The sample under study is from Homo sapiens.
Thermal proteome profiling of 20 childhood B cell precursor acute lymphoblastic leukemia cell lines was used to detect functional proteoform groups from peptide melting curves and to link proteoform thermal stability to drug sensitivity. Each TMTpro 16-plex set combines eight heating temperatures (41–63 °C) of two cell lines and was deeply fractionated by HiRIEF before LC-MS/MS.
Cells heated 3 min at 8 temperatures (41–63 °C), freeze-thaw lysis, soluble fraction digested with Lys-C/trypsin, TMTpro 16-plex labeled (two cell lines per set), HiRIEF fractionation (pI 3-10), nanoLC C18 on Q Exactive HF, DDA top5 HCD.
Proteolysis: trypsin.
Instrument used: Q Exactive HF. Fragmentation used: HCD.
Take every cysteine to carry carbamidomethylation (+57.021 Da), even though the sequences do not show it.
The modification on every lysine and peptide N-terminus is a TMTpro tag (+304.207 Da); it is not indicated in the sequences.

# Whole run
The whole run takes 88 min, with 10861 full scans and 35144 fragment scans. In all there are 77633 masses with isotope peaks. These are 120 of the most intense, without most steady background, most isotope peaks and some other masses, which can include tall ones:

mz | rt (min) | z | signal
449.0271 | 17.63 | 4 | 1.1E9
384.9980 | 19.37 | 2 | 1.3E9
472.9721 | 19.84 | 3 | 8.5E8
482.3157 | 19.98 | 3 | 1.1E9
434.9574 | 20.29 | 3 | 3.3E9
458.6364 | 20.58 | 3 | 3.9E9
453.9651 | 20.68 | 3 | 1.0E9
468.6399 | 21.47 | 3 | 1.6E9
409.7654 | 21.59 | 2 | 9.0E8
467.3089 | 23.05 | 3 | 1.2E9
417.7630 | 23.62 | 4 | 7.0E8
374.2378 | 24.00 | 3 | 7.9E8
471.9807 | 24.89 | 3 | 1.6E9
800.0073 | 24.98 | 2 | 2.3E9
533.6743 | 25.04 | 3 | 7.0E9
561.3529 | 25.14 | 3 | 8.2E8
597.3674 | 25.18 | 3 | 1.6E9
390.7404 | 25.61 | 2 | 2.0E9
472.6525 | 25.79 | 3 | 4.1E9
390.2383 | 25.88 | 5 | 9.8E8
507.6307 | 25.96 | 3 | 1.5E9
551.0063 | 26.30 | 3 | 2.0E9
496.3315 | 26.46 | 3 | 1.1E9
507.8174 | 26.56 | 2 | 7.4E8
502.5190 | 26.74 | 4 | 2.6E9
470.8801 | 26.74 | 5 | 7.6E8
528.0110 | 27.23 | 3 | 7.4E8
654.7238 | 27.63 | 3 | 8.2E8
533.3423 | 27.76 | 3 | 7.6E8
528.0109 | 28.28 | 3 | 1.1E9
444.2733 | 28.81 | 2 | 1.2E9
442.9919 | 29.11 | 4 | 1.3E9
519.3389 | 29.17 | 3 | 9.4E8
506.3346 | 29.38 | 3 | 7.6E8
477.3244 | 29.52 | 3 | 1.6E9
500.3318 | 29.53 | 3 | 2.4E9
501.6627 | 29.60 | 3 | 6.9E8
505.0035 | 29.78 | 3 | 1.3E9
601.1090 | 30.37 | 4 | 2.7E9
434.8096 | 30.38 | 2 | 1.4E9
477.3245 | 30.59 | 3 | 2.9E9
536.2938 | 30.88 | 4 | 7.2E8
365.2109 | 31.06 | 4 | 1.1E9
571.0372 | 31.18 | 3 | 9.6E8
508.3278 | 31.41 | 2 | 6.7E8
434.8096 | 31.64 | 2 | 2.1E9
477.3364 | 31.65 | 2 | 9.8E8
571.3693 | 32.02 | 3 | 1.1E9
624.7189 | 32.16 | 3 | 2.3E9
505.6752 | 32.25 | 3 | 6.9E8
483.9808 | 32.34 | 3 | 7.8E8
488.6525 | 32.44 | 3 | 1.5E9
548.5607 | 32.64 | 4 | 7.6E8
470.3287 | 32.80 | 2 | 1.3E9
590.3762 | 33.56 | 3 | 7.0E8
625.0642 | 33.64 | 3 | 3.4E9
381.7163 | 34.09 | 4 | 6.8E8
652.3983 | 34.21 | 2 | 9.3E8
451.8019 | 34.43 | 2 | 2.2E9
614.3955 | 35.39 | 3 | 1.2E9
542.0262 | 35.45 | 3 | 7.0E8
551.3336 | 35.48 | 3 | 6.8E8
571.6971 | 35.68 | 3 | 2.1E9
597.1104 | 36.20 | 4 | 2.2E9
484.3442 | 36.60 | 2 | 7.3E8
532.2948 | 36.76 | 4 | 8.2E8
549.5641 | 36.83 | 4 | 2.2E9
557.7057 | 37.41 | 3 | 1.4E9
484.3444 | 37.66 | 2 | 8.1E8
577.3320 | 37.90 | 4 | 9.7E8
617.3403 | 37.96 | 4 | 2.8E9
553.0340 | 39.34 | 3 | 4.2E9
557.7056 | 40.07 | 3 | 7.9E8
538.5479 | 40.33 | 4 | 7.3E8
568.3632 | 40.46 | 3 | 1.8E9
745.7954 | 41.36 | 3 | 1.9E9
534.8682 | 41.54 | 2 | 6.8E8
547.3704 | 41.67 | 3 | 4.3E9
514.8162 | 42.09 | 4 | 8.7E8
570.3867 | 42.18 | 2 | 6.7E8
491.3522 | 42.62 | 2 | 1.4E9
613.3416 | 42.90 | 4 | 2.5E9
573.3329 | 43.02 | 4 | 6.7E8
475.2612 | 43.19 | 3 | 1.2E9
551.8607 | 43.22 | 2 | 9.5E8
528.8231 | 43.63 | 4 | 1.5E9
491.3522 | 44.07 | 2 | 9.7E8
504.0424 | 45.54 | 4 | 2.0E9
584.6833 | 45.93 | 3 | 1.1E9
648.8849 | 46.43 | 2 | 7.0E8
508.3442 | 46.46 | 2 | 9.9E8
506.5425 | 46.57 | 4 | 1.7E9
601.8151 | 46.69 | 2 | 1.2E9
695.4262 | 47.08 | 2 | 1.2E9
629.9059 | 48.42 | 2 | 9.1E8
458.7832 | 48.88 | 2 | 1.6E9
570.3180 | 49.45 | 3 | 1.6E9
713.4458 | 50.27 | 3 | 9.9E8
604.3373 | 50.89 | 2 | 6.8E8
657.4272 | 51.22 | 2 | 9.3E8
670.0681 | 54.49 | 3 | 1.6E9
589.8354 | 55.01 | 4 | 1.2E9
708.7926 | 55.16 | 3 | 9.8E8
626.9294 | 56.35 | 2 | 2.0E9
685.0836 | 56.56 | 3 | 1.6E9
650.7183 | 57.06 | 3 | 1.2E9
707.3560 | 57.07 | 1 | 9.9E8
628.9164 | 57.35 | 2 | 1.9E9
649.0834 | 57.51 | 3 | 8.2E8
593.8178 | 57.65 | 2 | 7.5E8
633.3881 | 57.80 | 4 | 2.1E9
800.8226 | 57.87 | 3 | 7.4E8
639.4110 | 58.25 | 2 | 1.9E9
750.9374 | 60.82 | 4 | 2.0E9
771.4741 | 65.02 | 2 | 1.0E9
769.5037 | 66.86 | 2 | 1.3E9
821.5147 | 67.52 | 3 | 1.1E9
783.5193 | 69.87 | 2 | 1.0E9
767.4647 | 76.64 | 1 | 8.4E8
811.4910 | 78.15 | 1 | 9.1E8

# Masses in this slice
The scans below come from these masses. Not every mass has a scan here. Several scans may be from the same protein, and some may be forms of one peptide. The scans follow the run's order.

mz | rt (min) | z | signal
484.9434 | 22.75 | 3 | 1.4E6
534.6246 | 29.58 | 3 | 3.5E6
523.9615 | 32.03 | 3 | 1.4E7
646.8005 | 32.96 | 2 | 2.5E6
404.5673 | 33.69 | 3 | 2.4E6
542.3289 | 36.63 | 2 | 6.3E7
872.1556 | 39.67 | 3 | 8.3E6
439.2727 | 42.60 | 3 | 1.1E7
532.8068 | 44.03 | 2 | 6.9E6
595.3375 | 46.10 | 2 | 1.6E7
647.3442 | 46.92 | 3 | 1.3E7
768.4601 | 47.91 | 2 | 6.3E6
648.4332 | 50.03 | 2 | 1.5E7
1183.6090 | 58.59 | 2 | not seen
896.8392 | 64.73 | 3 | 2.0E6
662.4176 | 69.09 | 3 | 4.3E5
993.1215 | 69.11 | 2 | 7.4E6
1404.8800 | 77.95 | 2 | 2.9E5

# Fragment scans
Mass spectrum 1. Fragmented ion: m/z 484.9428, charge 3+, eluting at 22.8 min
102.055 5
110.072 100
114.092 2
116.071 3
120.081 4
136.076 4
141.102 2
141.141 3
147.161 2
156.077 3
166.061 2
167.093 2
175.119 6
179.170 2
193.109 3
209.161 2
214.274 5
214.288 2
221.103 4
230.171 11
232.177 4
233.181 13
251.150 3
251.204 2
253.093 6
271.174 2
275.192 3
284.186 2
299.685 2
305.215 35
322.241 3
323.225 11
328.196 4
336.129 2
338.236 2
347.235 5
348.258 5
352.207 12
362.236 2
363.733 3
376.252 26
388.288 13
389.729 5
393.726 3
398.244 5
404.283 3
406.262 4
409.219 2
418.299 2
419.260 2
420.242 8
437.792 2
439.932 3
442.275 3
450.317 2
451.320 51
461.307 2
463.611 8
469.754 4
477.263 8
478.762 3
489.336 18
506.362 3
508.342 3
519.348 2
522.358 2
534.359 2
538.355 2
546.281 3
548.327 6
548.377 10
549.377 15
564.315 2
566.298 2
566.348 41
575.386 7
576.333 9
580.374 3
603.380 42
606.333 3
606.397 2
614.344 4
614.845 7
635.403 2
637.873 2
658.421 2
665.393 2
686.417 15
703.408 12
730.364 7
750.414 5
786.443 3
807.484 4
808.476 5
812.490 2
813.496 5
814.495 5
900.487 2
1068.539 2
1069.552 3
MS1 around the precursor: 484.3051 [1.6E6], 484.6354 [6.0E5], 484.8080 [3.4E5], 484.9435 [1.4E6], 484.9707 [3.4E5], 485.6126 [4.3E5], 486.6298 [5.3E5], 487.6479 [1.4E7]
Peaks accounted for: 451.320 (y1) | 566.348 (y2) | 703.408 (y3) | 352.207 (y3^2) | 376.252 (b1) | 489.336 (b2) | 603.380 (b3) | 750.414 (b4) | 786.443 (y4-CH4SO) | 900.487 (y5-CH4SO) | 686.417 (b4-CH4SO) | 348.258 (a1) | 575.386 (a3) | 463.611 (parent-CH4SO^3) | 253.093 (internal HD) | 110.072 (Imm-H) | 305.215 (intact tag)
Call: ALNM(+15.99)HDK - 98%
Source protein: Deoxyribose-phosphate aldolase (DERA, Q9Y315)

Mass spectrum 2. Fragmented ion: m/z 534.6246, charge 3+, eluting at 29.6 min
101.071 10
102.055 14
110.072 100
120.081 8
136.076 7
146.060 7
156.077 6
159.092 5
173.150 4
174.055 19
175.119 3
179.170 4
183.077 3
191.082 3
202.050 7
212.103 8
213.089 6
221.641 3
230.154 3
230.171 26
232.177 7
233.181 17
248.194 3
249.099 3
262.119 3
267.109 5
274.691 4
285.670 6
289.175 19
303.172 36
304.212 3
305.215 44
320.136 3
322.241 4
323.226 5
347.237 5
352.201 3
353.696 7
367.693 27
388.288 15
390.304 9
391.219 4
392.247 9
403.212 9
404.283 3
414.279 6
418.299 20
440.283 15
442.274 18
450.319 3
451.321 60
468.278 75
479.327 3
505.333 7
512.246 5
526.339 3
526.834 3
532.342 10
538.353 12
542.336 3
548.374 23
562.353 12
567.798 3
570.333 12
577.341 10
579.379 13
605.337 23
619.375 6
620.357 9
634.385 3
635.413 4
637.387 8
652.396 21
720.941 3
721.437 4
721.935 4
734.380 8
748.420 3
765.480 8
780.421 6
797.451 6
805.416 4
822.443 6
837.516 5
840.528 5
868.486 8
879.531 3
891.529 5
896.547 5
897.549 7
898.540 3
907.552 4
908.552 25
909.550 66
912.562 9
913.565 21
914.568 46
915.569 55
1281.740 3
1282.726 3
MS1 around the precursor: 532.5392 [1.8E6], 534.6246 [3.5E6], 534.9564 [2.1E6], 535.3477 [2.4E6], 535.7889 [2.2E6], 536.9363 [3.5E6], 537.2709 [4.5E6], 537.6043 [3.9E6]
Peaks accounted for: 451.321 (y1) | 579.379 (y2) | 797.451 (y3) | 868.486 (y4) | 567.798 (y6^2) | 468.278 (b1) | 605.337 (b2) | 303.172 (b2^2) | 734.380 (b3) | 367.693 (b3^2) | 805.416 (b4) | 403.212 (b4^2) | 512.246 (b5^2) | 562.353 (y2-NH3) | 780.421 (y3-NH3) | 440.283 (a1) | 577.341 (a2) | 101.071 (Imm-Q) | 102.055 (Imm-E) | 110.072 (Imm-H) | 136.076 (Imm-Y) | 159.092 (Imm-W) | 305.215 (intact tag)
Call: YHEAW(+31.99)QK - 90%
Source protein: CTP synthase 1 (CTPS1, P17812)

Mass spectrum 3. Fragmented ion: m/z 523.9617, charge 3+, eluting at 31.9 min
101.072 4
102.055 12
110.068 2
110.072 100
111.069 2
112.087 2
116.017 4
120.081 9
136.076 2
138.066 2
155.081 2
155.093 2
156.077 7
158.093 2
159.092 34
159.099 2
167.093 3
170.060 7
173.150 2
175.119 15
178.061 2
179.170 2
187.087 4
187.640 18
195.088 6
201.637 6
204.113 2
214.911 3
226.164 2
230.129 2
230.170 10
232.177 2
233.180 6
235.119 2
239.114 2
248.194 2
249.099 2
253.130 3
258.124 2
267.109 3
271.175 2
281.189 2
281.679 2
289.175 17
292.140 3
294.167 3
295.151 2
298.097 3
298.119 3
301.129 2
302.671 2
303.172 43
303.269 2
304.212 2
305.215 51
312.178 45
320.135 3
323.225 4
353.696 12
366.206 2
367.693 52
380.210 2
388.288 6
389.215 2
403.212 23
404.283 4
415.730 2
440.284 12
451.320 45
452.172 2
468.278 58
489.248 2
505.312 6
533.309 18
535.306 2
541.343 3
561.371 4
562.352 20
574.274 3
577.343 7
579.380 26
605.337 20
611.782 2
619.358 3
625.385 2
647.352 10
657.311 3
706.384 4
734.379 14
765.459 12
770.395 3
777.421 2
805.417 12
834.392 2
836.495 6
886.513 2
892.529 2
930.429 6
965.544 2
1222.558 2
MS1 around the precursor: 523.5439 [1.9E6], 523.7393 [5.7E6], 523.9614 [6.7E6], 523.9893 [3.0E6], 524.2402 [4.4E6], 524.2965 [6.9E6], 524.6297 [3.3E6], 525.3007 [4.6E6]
Against scan 2, the neutral mass is about 31.99 Da lighter. Recurring here: that scan's b2, b2^2, b3, b3^2, b4, b4^2, y1 and y2. Shifted by that mass: scan 2's y3 to 765.459, y4 to 836.495.
Peaks accounted for: 451.320 (y1) | 226.164 (y1^2) | 579.380 (y2) | 765.459 (y3) | 836.495 (y4) | 965.544 (y5) | 468.278 (b1) | 605.337 (b2) | 303.172 (b2^2) | 734.379 (b3) | 367.693 (b3^2) | 805.417 (b4) | 403.212 (b4^2) | 561.371 (y2-H2O) | 562.352 (y2-NH3) | 281.679 (y2-NH3^2) | 294.167 (b2-H2O^2) | 440.284 (a1) | 577.343 (a2) | 706.384 (a3) | 777.421 (a4) | 230.129 (internal AW-CO) | 239.114 (internal HE-CO) | 249.099 (internal HE-H2O) | 258.124 (internal AW) | 267.109 (internal HE) | 101.072 (Imm-Q) | 102.055 (Imm-E) | 110.072 (Imm-H) | 136.076 (Imm-Y) | 159.092 (Imm-W) | 305.215 (intact tag)
Call: YHEAWQK - 99%
Source protein: CTP synthase 1 (CTPS1, P17812)

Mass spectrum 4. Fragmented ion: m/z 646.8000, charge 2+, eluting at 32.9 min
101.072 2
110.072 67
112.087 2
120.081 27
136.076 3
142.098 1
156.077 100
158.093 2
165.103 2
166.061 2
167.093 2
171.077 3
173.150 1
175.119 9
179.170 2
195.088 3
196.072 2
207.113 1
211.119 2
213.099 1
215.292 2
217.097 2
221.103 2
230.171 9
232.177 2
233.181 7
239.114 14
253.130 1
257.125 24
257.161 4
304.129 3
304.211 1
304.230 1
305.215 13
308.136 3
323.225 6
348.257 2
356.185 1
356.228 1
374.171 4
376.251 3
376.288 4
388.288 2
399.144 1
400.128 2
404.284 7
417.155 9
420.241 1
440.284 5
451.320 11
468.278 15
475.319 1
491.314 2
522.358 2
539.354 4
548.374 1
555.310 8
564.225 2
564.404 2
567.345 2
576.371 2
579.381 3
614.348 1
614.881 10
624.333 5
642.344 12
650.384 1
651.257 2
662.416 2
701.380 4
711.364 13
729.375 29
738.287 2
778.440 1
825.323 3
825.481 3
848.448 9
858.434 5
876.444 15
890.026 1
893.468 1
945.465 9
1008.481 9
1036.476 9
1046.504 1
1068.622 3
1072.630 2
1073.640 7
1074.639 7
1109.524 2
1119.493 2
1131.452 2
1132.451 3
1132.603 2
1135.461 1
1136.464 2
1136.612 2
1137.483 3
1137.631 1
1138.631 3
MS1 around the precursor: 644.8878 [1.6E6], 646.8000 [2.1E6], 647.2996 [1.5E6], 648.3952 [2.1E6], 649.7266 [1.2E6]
Peaks accounted for: 156.077 (y1) | 257.125 (y2) | 417.155 (y3) | 564.225 (y4) | 651.257 (y5) | 738.287 (y6) | 825.323 (y7) | 468.278 (b1) | 555.310 (b2) | 642.344 (b3) | 729.375 (b4) | 876.444 (b5) | 1036.476 (b6) | 239.114 (y2-H2O) | 399.144 (y3-H2O) | 624.333 (b3-H2O) | 711.364 (b4-H2O) | 858.434 (b5-H2O) | 440.284 (a1) | 614.348 (a3) | 701.380 (a4) | 848.448 (a5) | 1008.481 (a6) | 110.072 (Imm-H) | 120.081 (Imm-F) | 136.076 (Imm-Y) | 305.215 (intact tag)
Call: YSSSFCTH - 99%
Source protein: Thymidine kinase, cytosolic (TK1, P04183)

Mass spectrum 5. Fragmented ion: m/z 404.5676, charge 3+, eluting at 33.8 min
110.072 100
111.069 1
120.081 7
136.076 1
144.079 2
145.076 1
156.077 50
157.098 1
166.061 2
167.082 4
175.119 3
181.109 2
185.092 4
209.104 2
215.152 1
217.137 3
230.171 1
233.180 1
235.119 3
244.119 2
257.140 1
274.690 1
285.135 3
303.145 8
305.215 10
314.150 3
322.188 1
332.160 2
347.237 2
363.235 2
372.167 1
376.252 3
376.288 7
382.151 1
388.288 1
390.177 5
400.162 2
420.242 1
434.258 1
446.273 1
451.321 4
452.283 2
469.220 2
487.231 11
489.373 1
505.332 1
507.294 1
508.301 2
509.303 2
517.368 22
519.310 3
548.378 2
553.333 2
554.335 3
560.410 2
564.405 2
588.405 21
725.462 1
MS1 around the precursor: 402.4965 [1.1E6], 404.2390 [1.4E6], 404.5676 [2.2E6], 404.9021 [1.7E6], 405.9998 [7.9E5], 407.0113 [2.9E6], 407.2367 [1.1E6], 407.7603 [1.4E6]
Peaks accounted for: 156.077 (y1) | 303.145 (y2) | 390.177 (y3) | 487.231 (y4) | 244.119 (y4^2) | 517.368 (b2) | 588.405 (b3) | 725.462 (b4) | 363.235 (b4^2) | 285.135 (y2-H2O) | 372.167 (y3-H2O) | 469.220 (y4-H2O) | 446.273 (b6-H2O^2) | 376.288 (a1) | 489.373 (a2) | 560.410 (a3) | 157.098 (internal PS-CO) | 167.082 (internal PS-H2O) | 181.109 (internal AH-CO) | 185.092 (internal PS) | 209.104 (internal AH) | 235.119 (internal HP) | 314.150 (internal PSF-H2O) | 322.188 (internal IAH) | 332.160 (internal PSF) | 110.072 (Imm-H) | 120.081 (Imm-F) | 305.215 (intact tag)
Call: VIAHPSFH - 99%
Source protein: Transcription elongation factor SPT6 (SUPT6H, Q7KZ85)

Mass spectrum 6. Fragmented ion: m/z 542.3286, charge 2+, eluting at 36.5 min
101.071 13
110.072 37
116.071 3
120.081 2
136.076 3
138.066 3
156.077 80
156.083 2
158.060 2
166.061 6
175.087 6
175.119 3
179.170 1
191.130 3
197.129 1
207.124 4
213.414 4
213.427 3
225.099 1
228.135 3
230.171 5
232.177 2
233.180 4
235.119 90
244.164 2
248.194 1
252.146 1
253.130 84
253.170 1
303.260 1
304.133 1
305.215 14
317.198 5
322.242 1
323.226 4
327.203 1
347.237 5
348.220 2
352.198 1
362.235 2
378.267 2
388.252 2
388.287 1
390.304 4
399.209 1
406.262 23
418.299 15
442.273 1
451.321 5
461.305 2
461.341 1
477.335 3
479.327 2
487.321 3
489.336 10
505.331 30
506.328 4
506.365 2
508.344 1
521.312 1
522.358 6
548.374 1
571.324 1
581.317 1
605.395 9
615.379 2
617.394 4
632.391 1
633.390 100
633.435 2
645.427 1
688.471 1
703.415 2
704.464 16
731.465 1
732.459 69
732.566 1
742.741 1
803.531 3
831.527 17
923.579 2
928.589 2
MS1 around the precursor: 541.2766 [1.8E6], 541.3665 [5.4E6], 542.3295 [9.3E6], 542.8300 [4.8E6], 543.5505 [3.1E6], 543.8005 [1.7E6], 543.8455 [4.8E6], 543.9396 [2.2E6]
Peaks accounted for: 156.077 (y1) | 253.130 (y2) | 352.198 (y3) | 406.262 (b1) | 505.331 (b2) | 633.390 (b3) | 732.459 (b4) | 831.527 (b5) | 928.589 (b6) | 138.066 (y1-H2O) | 235.119 (y2-H2O) | 487.321 (b2-H2O) | 615.379 (b3-H2O) | 378.267 (a1) | 477.335 (a2) | 605.395 (a3) | 704.464 (a4) | 803.531 (a5) | 197.129 (internal VP) | 228.135 (internal VQ) | 327.203 (internal VQV) | 101.071 (Imm-Q) | 110.072 (Imm-H) | 305.215 (intact tag)
Call: TVQVVPH - 98%
Source protein: CTP synthase 1 (CTPS1, P17812) (or a close relative)

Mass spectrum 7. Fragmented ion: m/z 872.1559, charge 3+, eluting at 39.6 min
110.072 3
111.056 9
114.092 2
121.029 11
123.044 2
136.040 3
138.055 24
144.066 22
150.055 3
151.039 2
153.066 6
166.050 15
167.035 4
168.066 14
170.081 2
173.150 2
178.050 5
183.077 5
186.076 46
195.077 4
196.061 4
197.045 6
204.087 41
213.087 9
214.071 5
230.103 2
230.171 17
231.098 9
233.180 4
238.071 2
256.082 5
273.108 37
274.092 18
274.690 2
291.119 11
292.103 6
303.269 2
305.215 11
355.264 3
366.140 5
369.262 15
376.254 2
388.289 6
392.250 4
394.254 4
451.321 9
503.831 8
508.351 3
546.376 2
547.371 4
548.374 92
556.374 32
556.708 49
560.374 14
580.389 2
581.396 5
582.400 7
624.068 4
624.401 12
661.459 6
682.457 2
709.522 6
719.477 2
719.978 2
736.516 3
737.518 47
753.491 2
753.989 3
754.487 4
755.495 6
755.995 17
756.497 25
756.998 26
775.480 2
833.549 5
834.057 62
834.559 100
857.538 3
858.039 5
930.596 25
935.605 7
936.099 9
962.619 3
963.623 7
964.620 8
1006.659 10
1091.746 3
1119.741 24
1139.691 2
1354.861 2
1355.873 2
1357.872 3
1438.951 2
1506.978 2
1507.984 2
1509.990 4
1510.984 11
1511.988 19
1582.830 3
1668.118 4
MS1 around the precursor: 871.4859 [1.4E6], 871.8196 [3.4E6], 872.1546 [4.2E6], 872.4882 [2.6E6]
Peaks accounted for: 451.321 (y1) | 548.374 (y2) | 274.690 (y2^2) | 661.459 (y3) | 833.549 (y5) | 930.596 (y6) | 737.518 (b1) | 369.262 (b1^2) | 1006.659 (b4) | 503.831 (b4^2) | 1119.741 (b5) | 560.374 (b5^2) | 709.522 (a1) | 1091.746 (a5) | 138.055 (HexNAc fragment) | 144.066 (HexNAc fragment) | 168.066 (HexNAc-2H2O) | 186.076 (HexNAc-H2O) | 204.087 (HexNAc) | 274.092 (NeuAc-H2O) | 292.103 (NeuAc) | 366.140 (HexHexNAc) | 556.374 (Y0^3) | 624.068 (Y1^3) | 834.057 (Y0^2) | 305.215 (intact tag) | 556.708 (Y0^3 iso1) | 834.559 (Y0^2 iso1)
Call: KPT(+947.32)AIPK - 90%
Source protein: CD99 antigen (CD99, P14209)

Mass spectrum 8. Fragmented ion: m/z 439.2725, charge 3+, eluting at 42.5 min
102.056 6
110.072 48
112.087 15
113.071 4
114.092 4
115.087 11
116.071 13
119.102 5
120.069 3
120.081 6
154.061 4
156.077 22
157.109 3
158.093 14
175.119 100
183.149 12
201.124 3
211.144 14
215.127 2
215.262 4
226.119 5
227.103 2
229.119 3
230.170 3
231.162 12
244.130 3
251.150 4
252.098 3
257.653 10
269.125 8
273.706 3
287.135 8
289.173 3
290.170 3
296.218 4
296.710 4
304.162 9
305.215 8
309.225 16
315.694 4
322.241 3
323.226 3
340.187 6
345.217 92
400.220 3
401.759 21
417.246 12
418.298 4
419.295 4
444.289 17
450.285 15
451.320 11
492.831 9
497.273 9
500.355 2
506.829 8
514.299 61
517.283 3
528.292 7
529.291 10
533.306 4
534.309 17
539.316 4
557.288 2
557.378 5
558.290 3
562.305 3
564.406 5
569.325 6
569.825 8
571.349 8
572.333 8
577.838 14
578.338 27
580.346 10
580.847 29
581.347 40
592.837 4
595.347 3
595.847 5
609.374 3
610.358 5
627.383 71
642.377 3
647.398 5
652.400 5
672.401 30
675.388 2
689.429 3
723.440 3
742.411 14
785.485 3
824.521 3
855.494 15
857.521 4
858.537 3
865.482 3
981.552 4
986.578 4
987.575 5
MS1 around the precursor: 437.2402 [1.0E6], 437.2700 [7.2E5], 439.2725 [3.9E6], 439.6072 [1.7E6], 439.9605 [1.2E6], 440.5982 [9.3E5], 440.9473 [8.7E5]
Peaks accounted for: 175.119 (y1) | 304.162 (y2) | 417.246 (y3) | 514.299 (y4) | 257.653 (y4^2) | 627.383 (y5) | 742.411 (y6) | 855.494 (y7) | 231.162 (b1^2) | 689.429 (b3) | 345.217 (b3^2) | 401.759 (b4^2) | 450.285 (b5^2) | 506.829 (b6^2) | 571.349 (b7^2) | 157.109 (y1-H2O) | 158.093 (y1-NH3) | 287.135 (y2-NH3) | 400.220 (y3-NH3) | 497.273 (y4-NH3) | 609.374 (y5-H2O) | 610.358 (y5-NH3) | 557.378 (b2-NH3) | 672.401 (b3-NH3) | 785.485 (b4-NH3) | 183.149 (internal LP-CO) | 201.124 (internal LD-CO) | 211.144 (internal LP) | 229.119 (internal LD) | 340.187 (internal PIE) | 102.056 (Imm-E) | 112.087 (Imm-R-NH3) | 305.215 (intact tag)
Call: RLDLPIER - 99%
Source protein: CTP synthase 1 (CTPS1, P17812)

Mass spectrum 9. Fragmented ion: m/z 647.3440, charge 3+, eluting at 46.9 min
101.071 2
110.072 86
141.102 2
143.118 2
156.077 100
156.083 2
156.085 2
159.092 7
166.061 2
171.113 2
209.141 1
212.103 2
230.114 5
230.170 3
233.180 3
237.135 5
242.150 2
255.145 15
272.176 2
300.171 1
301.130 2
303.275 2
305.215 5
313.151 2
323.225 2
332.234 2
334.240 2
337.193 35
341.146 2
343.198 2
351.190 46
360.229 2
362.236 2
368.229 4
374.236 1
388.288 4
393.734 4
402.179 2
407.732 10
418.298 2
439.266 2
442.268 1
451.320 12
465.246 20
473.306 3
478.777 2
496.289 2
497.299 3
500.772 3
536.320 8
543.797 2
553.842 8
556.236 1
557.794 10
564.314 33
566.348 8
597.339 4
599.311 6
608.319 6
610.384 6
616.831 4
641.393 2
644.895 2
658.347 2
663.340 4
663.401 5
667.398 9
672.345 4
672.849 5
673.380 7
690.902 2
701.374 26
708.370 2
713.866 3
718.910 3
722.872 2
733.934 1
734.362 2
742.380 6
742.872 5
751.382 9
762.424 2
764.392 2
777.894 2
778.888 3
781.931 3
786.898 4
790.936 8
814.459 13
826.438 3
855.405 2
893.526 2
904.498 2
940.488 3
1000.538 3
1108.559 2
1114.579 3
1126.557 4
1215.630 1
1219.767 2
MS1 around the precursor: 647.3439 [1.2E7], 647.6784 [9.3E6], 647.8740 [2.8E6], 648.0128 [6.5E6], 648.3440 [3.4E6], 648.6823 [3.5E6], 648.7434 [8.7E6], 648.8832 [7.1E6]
Peaks accounted for: 156.077 (y1) | 255.145 (y2) | 368.229 (y3) | 439.266 (y4) | 496.289 (y5) | 597.339 (y6) | 826.438 (y8) | 940.488 (y9) | 1126.557 (y10) | 465.246 (b1) | 564.314 (b2) | 701.374 (b3) | 351.190 (b3^2) | 814.459 (b4) | 407.732 (b4^2) | 1000.538 (b5) | 500.772 (b5^2) | 1114.579 (b6) | 557.794 (b6^2) | 1215.630 (b7) | 608.319 (b7^2) | 672.345 (b8^2) | 722.872 (b9^2) | 751.382 (b10^2) | 786.898 (b11^2) | 237.135 (y2-H2O) | 708.370 (y7-NH3) | 1108.559 (y10-H2O) | 599.311 (b7-H2O^2) | 663.340 (b8-H2O^2) | 713.866 (b9-H2O^2) | 742.380 (b10-H2O^2) | 742.872 (b10-NH3^2) | 777.894 (b11-H2O^2) | 536.320 (a2) | 673.380 (a3) | 212.103 (internal TQ-H2O) | 230.114 (internal TQ) | 242.150 (internal GAL) | 272.176 (internal IW-CO) | 300.171 (internal IW) | 301.130 (internal WN) | 343.198 (internal TGAL) | 402.179 (internal WNT) | 101.071 (Imm-Q) | 110.072 (Imm-H) | 159.092 (Imm-W) | 305.215 (intact tag) | 672.849 (b8^2 iso1)
Call: CVHIWNTQTGALVH - 99%
Source protein: F-box-like/WD repeat-containing protein TBL1XR1 (TBL1XR1, Q9BZK7)

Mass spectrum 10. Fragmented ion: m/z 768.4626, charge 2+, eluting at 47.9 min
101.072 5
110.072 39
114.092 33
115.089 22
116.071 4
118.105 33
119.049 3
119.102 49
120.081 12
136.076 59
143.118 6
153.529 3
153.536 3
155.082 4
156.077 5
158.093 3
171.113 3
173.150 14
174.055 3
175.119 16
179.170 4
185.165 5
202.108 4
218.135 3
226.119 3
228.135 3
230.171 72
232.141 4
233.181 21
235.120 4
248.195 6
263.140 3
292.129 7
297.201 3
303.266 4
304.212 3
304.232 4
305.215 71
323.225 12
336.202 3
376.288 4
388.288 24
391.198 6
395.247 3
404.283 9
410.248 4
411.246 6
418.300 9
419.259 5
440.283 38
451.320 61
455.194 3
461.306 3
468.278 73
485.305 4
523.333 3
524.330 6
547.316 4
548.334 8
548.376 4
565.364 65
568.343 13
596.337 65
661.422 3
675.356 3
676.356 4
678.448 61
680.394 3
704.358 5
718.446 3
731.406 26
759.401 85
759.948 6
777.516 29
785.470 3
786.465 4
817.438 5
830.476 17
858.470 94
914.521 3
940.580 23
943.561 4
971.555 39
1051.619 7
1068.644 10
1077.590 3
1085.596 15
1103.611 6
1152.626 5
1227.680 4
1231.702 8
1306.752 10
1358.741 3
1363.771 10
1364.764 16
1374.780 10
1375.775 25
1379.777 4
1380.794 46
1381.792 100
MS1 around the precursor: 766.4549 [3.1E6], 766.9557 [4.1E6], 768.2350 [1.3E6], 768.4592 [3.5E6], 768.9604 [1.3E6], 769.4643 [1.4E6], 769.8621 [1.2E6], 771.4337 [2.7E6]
Peaks accounted for: 451.320 (y1) | 565.364 (y2) | 678.448 (y3) | 777.516 (y4) | 940.580 (y5) | 1068.644 (y6) | 468.278 (b1) | 596.337 (b2) | 759.401 (b3) | 858.470 (b4) | 971.555 (b5) | 1085.596 (b6) | 548.334 (y2-NH3) | 661.422 (y3-NH3) | 1051.619 (y6-NH3) | 440.283 (a1) | 568.343 (a2) | 731.406 (a3) | 830.476 (a4) | 943.561 (a5) | 759.948 (parent-NH3^2) | 228.135 (internal IN) | 263.140 (internal YV) | 292.129 (internal QY) | 391.198 (internal QYV) | 101.072 (Imm-Q) | 136.076 (Imm-Y) | 305.215 (intact tag)
Call: YQYVINK - 99%
Source protein: CTP synthase 1 (CTPS1, P17812)

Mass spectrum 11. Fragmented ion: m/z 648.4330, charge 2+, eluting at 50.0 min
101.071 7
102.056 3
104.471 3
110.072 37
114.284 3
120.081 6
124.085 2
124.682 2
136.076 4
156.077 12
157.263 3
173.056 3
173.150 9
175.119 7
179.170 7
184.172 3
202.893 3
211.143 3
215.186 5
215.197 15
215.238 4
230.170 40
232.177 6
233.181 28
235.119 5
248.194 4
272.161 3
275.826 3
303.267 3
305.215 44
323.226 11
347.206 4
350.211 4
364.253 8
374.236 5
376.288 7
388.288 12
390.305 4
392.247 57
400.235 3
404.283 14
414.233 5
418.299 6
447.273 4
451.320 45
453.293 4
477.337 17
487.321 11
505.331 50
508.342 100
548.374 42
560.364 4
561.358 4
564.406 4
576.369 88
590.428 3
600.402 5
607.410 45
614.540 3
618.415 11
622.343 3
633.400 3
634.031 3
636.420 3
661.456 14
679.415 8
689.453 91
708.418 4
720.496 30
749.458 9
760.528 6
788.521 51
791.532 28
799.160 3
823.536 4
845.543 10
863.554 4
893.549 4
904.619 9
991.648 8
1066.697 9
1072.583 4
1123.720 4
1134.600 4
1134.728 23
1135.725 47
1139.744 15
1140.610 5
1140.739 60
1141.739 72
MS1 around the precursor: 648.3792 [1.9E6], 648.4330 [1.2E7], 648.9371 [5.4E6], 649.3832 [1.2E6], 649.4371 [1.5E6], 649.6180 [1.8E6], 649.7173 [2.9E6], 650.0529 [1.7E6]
Peaks accounted for: 451.320 (y1) | 508.342 (y2) | 607.410 (y3) | 720.496 (y4) | 791.532 (y5) | 904.619 (y6) | 392.247 (b1) | 505.331 (b2) | 576.369 (b3) | 689.453 (b4) | 788.521 (b5) | 845.543 (b6) | 487.321 (b2-H2O) | 364.253 (a1) | 477.337 (a2) | 548.374 (a3) | 661.456 (a4) | 760.528 (a5) | 305.215 (intact tag)
Call: SIALVGK - 99%
Source protein: CTP synthase 1 (CTPS1, P17812) (or a close relative)

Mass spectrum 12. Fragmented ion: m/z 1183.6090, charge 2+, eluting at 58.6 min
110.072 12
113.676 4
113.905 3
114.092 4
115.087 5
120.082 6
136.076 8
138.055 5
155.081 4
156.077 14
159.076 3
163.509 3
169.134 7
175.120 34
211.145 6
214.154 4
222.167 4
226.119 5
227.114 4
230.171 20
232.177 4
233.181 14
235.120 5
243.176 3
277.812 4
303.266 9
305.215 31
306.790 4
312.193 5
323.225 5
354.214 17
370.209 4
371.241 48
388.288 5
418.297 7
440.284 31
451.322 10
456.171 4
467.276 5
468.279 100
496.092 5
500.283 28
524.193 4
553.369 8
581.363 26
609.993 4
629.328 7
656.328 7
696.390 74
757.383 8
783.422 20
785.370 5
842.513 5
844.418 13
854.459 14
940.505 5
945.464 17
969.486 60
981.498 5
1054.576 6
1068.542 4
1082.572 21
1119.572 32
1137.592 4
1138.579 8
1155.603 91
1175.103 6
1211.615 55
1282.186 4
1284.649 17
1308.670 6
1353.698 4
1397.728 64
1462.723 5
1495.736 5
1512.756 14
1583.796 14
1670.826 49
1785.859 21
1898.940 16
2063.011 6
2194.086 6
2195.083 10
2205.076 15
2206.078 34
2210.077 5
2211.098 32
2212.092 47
Peaks accounted for: 175.120 (y1) | 371.241 (y3) | 500.283 (y4) | 629.328 (y5) | 757.383 (y6) | 844.418 (y7) | 945.464 (y8) | 1155.603 (y10) | 1284.649 (y11) | 1397.728 (y12) | 1512.756 (y13) | 1583.796 (y14) | 1670.826 (y15) | 1785.859 (y16) | 1898.940 (y17) | 468.279 (b1) | 581.363 (b2) | 696.390 (b3) | 783.422 (b4) | 854.459 (b5) | 969.486 (b6) | 1082.572 (b7) | 1211.615 (b8) | 1308.670 (b9) | 354.214 (y3-NH3) | 1137.592 (y10-H2O) | 1138.579 (y10-NH3) | 1495.736 (y13-NH3) | 440.284 (a1) | 553.369 (a2) | 1054.576 (a7) | 1175.103 (parent-NH3^2) | 159.076 (internal SA) | 211.145 (internal PI) | 312.193 (internal PIT) | 656.328 (internal PITSQE) | 136.076 (Imm-Y) | 305.215 (intact tag)
Call: YIDSADLEPITSQEEPVR - 99%
Source protein: CTP synthase 1 (CTPS1, P17812)

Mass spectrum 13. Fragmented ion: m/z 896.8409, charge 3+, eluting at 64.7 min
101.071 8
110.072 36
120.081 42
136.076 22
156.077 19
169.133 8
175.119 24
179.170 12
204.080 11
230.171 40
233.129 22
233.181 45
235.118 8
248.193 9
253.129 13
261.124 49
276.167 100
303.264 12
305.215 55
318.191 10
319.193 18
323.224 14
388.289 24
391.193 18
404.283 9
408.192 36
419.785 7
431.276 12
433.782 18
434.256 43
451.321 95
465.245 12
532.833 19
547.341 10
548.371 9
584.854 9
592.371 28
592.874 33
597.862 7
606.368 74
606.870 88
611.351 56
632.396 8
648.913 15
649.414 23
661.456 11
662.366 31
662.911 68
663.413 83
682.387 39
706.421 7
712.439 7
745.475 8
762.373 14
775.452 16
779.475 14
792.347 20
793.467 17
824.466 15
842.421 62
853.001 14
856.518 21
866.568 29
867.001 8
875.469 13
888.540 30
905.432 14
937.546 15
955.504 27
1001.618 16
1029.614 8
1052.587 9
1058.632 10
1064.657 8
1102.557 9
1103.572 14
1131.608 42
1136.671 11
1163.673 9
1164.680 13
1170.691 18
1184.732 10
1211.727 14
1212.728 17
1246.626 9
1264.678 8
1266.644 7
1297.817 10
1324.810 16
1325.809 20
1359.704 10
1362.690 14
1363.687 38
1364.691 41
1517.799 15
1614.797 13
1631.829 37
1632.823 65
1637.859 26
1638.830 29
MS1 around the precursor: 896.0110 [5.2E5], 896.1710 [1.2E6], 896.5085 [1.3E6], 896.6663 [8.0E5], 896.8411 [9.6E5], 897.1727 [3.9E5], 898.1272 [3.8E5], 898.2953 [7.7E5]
Peaks accounted for: 451.321 (y1) | 611.351 (y2) | 682.387 (y3) | 842.421 (y4) | 955.504 (y5) | 1362.690 (y8) | 434.256 (b1) | 866.568 (b2) | 433.782 (b2^2) | 1064.657 (b4) | 532.833 (b4^2) | 1211.727 (b5) | 606.368 (b5^2) | 1324.810 (b6) | 662.911 (b6^2) | 597.862 (b5-NH3^2) | 408.192 (internal PYF) | 120.081 (Imm-F) | 136.076 (Imm-Y) | 305.215 (intact tag) | 606.870 (b5^2 iso1) | 663.413 (b6^2 iso1) | 1212.728 (b5 iso1) | 1325.809 (b6 iso1) | 1363.687 (y8 iso1) | 1364.691 (y8 iso2)
Call: EKPTFIPYFICACK isolated at M+2 - 99%
Source protein: Transcription elongation factor SPT6 (SUPT6H, Q7KZ85)

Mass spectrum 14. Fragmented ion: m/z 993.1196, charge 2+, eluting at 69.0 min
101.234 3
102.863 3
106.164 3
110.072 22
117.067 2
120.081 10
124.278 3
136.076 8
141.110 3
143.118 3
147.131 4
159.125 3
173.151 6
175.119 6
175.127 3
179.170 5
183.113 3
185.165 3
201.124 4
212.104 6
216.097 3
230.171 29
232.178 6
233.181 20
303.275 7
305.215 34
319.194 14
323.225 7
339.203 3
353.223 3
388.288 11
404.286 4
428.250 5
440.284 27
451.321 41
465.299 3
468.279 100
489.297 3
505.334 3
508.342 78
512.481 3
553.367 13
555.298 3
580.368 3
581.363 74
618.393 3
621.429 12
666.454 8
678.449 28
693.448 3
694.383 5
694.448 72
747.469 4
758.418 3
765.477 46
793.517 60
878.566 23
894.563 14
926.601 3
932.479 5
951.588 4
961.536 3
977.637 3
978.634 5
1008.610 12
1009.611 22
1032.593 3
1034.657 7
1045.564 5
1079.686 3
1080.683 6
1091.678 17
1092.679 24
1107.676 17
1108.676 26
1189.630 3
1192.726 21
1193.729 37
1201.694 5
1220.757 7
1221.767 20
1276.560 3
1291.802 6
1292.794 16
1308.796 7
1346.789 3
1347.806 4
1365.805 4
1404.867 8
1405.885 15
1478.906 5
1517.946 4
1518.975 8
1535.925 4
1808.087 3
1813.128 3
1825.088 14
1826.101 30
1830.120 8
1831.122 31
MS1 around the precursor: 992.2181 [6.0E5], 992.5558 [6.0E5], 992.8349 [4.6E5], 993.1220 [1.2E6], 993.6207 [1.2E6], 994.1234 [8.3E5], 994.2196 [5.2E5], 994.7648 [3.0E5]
Peaks accounted for: 451.321 (y1) | 508.342 (y2) | 621.429 (y3) | 678.449 (y4) | 765.477 (y5) | 878.566 (y6) | 977.637 (y7) | 1034.657 (y8) | 1091.678 (y9) | 1192.726 (y10) | 1291.802 (y11) | 1404.867 (y12) | 468.279 (b1) | 581.363 (b2) | 694.448 (b3) | 793.517 (b4) | 894.563 (b5) | 951.588 (b6) | 1008.610 (b7) | 1107.676 (b8) | 1220.757 (b9) | 747.469 (y5-H2O) | 440.284 (a1) | 553.367 (a2) | 666.454 (a3) | 1079.686 (a8) | 183.113 (internal VT-H2O) | 201.124 (internal VT) | 216.097 (internal TGG) | 136.076 (Imm-Y) | 305.215 (intact tag)
Call: YILVTGGVISGIGK - 99%
Source protein: CTP synthase 1 (CTPS1, P17812) (or a close relative)

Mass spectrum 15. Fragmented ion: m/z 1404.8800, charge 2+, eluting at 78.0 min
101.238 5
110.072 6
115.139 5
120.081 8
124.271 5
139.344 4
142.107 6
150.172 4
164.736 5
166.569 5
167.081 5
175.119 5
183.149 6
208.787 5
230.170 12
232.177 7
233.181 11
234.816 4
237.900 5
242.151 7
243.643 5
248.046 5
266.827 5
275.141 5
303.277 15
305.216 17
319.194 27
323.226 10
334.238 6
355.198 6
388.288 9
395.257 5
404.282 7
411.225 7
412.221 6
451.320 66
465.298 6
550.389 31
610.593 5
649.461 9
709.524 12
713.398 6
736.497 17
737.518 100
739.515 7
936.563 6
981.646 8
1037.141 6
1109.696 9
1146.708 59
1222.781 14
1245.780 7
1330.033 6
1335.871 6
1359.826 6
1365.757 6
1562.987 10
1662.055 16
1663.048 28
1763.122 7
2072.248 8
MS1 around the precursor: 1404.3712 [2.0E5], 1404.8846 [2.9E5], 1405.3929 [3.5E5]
Peaks accounted for: 451.320 (y1) | 550.389 (y2) | 649.461 (y3) | 736.497 (y4) | 936.563 (y6) | 1146.708 (y8) | 1245.780 (y9) | 2072.248 (y17) | 737.518 (b1) | 981.646 (b3) | 1109.696 (b5) | 1222.781 (b6) | 1335.871 (b7) | 1663.048 (b10) | 1037.141 (b14^2) | 709.524 (a1) | 242.151 (internal GAI) | 411.225 (internal PLAE) | 120.081 (Imm-F) | 305.216 (intact tag)
Call: KPFGAILN(+0.98)LVPLAESVVK - 50%; alternatively KPFGAILNLVPLAESVVK isolated at M+1 - 5%
Source protein: Thymidine kinase, cytosolic (TK1, P04183), if the peptide is right

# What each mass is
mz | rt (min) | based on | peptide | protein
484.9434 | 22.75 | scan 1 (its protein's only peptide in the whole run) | ALNM(+15.99)HDK | DERA (rests on one peptide)
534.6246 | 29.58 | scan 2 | YHEAW(+31.99)QK | CTPS1
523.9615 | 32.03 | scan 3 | YHEAWQK | CTPS1
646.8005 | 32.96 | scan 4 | YSSSFCTH | TK1
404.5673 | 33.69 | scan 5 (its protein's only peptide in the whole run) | VIAHPSFH | SUPT6H (rests on one peptide)
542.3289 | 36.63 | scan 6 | TVQVVPH | CTPS1 (or a close relative)
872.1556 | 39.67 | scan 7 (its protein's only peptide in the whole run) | KPT(+947.32)AIPK | CD99 (rests on one peptide)
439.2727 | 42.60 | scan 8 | RLDLPIER | CTPS1
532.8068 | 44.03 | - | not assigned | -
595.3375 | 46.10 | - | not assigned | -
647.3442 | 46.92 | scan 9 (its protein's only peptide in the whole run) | CVHIWNTQTGALVH | TBL1XR1 (rests on one peptide)
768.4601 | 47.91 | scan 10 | YQYVINK | CTPS1
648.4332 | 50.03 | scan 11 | SIALVGK | CTPS1 (or a close relative)
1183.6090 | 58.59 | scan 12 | YIDSADLEPITSQEEPVR | CTPS1
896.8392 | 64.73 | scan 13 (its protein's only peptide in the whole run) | EKPTFIPYFICACK isolated at M+2 | SUPT6H (rests on one peptide)
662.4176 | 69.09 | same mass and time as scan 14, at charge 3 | YILVTGGVISGIGK | CTPS1 (or a close relative)
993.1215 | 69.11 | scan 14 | YILVTGGVISGIGK | CTPS1 (or a close relative)
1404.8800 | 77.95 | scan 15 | KPFGAILN(+0.98)LVPLAESVVK (uncertain) | TK1, if the peptide is right

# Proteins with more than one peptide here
- Scans 2, 3, 6, 8, 10, 11, 12 and 14: 7 peptides of CTP synthase 1 (CTPS1, P17812). These scans cover residues 3-16, 94-100, 110-116, 269-276, 300-306 and 336-360 of its 591 residues. 3 of the peptides could also come from a close relative.
- Scans 5 and 13: 2 peptides of Transcription elongation factor SPT6 (SUPT6H, Q7KZ85). These scans cover residues 1329-1336 and 1453-1466 of its 1726 residues.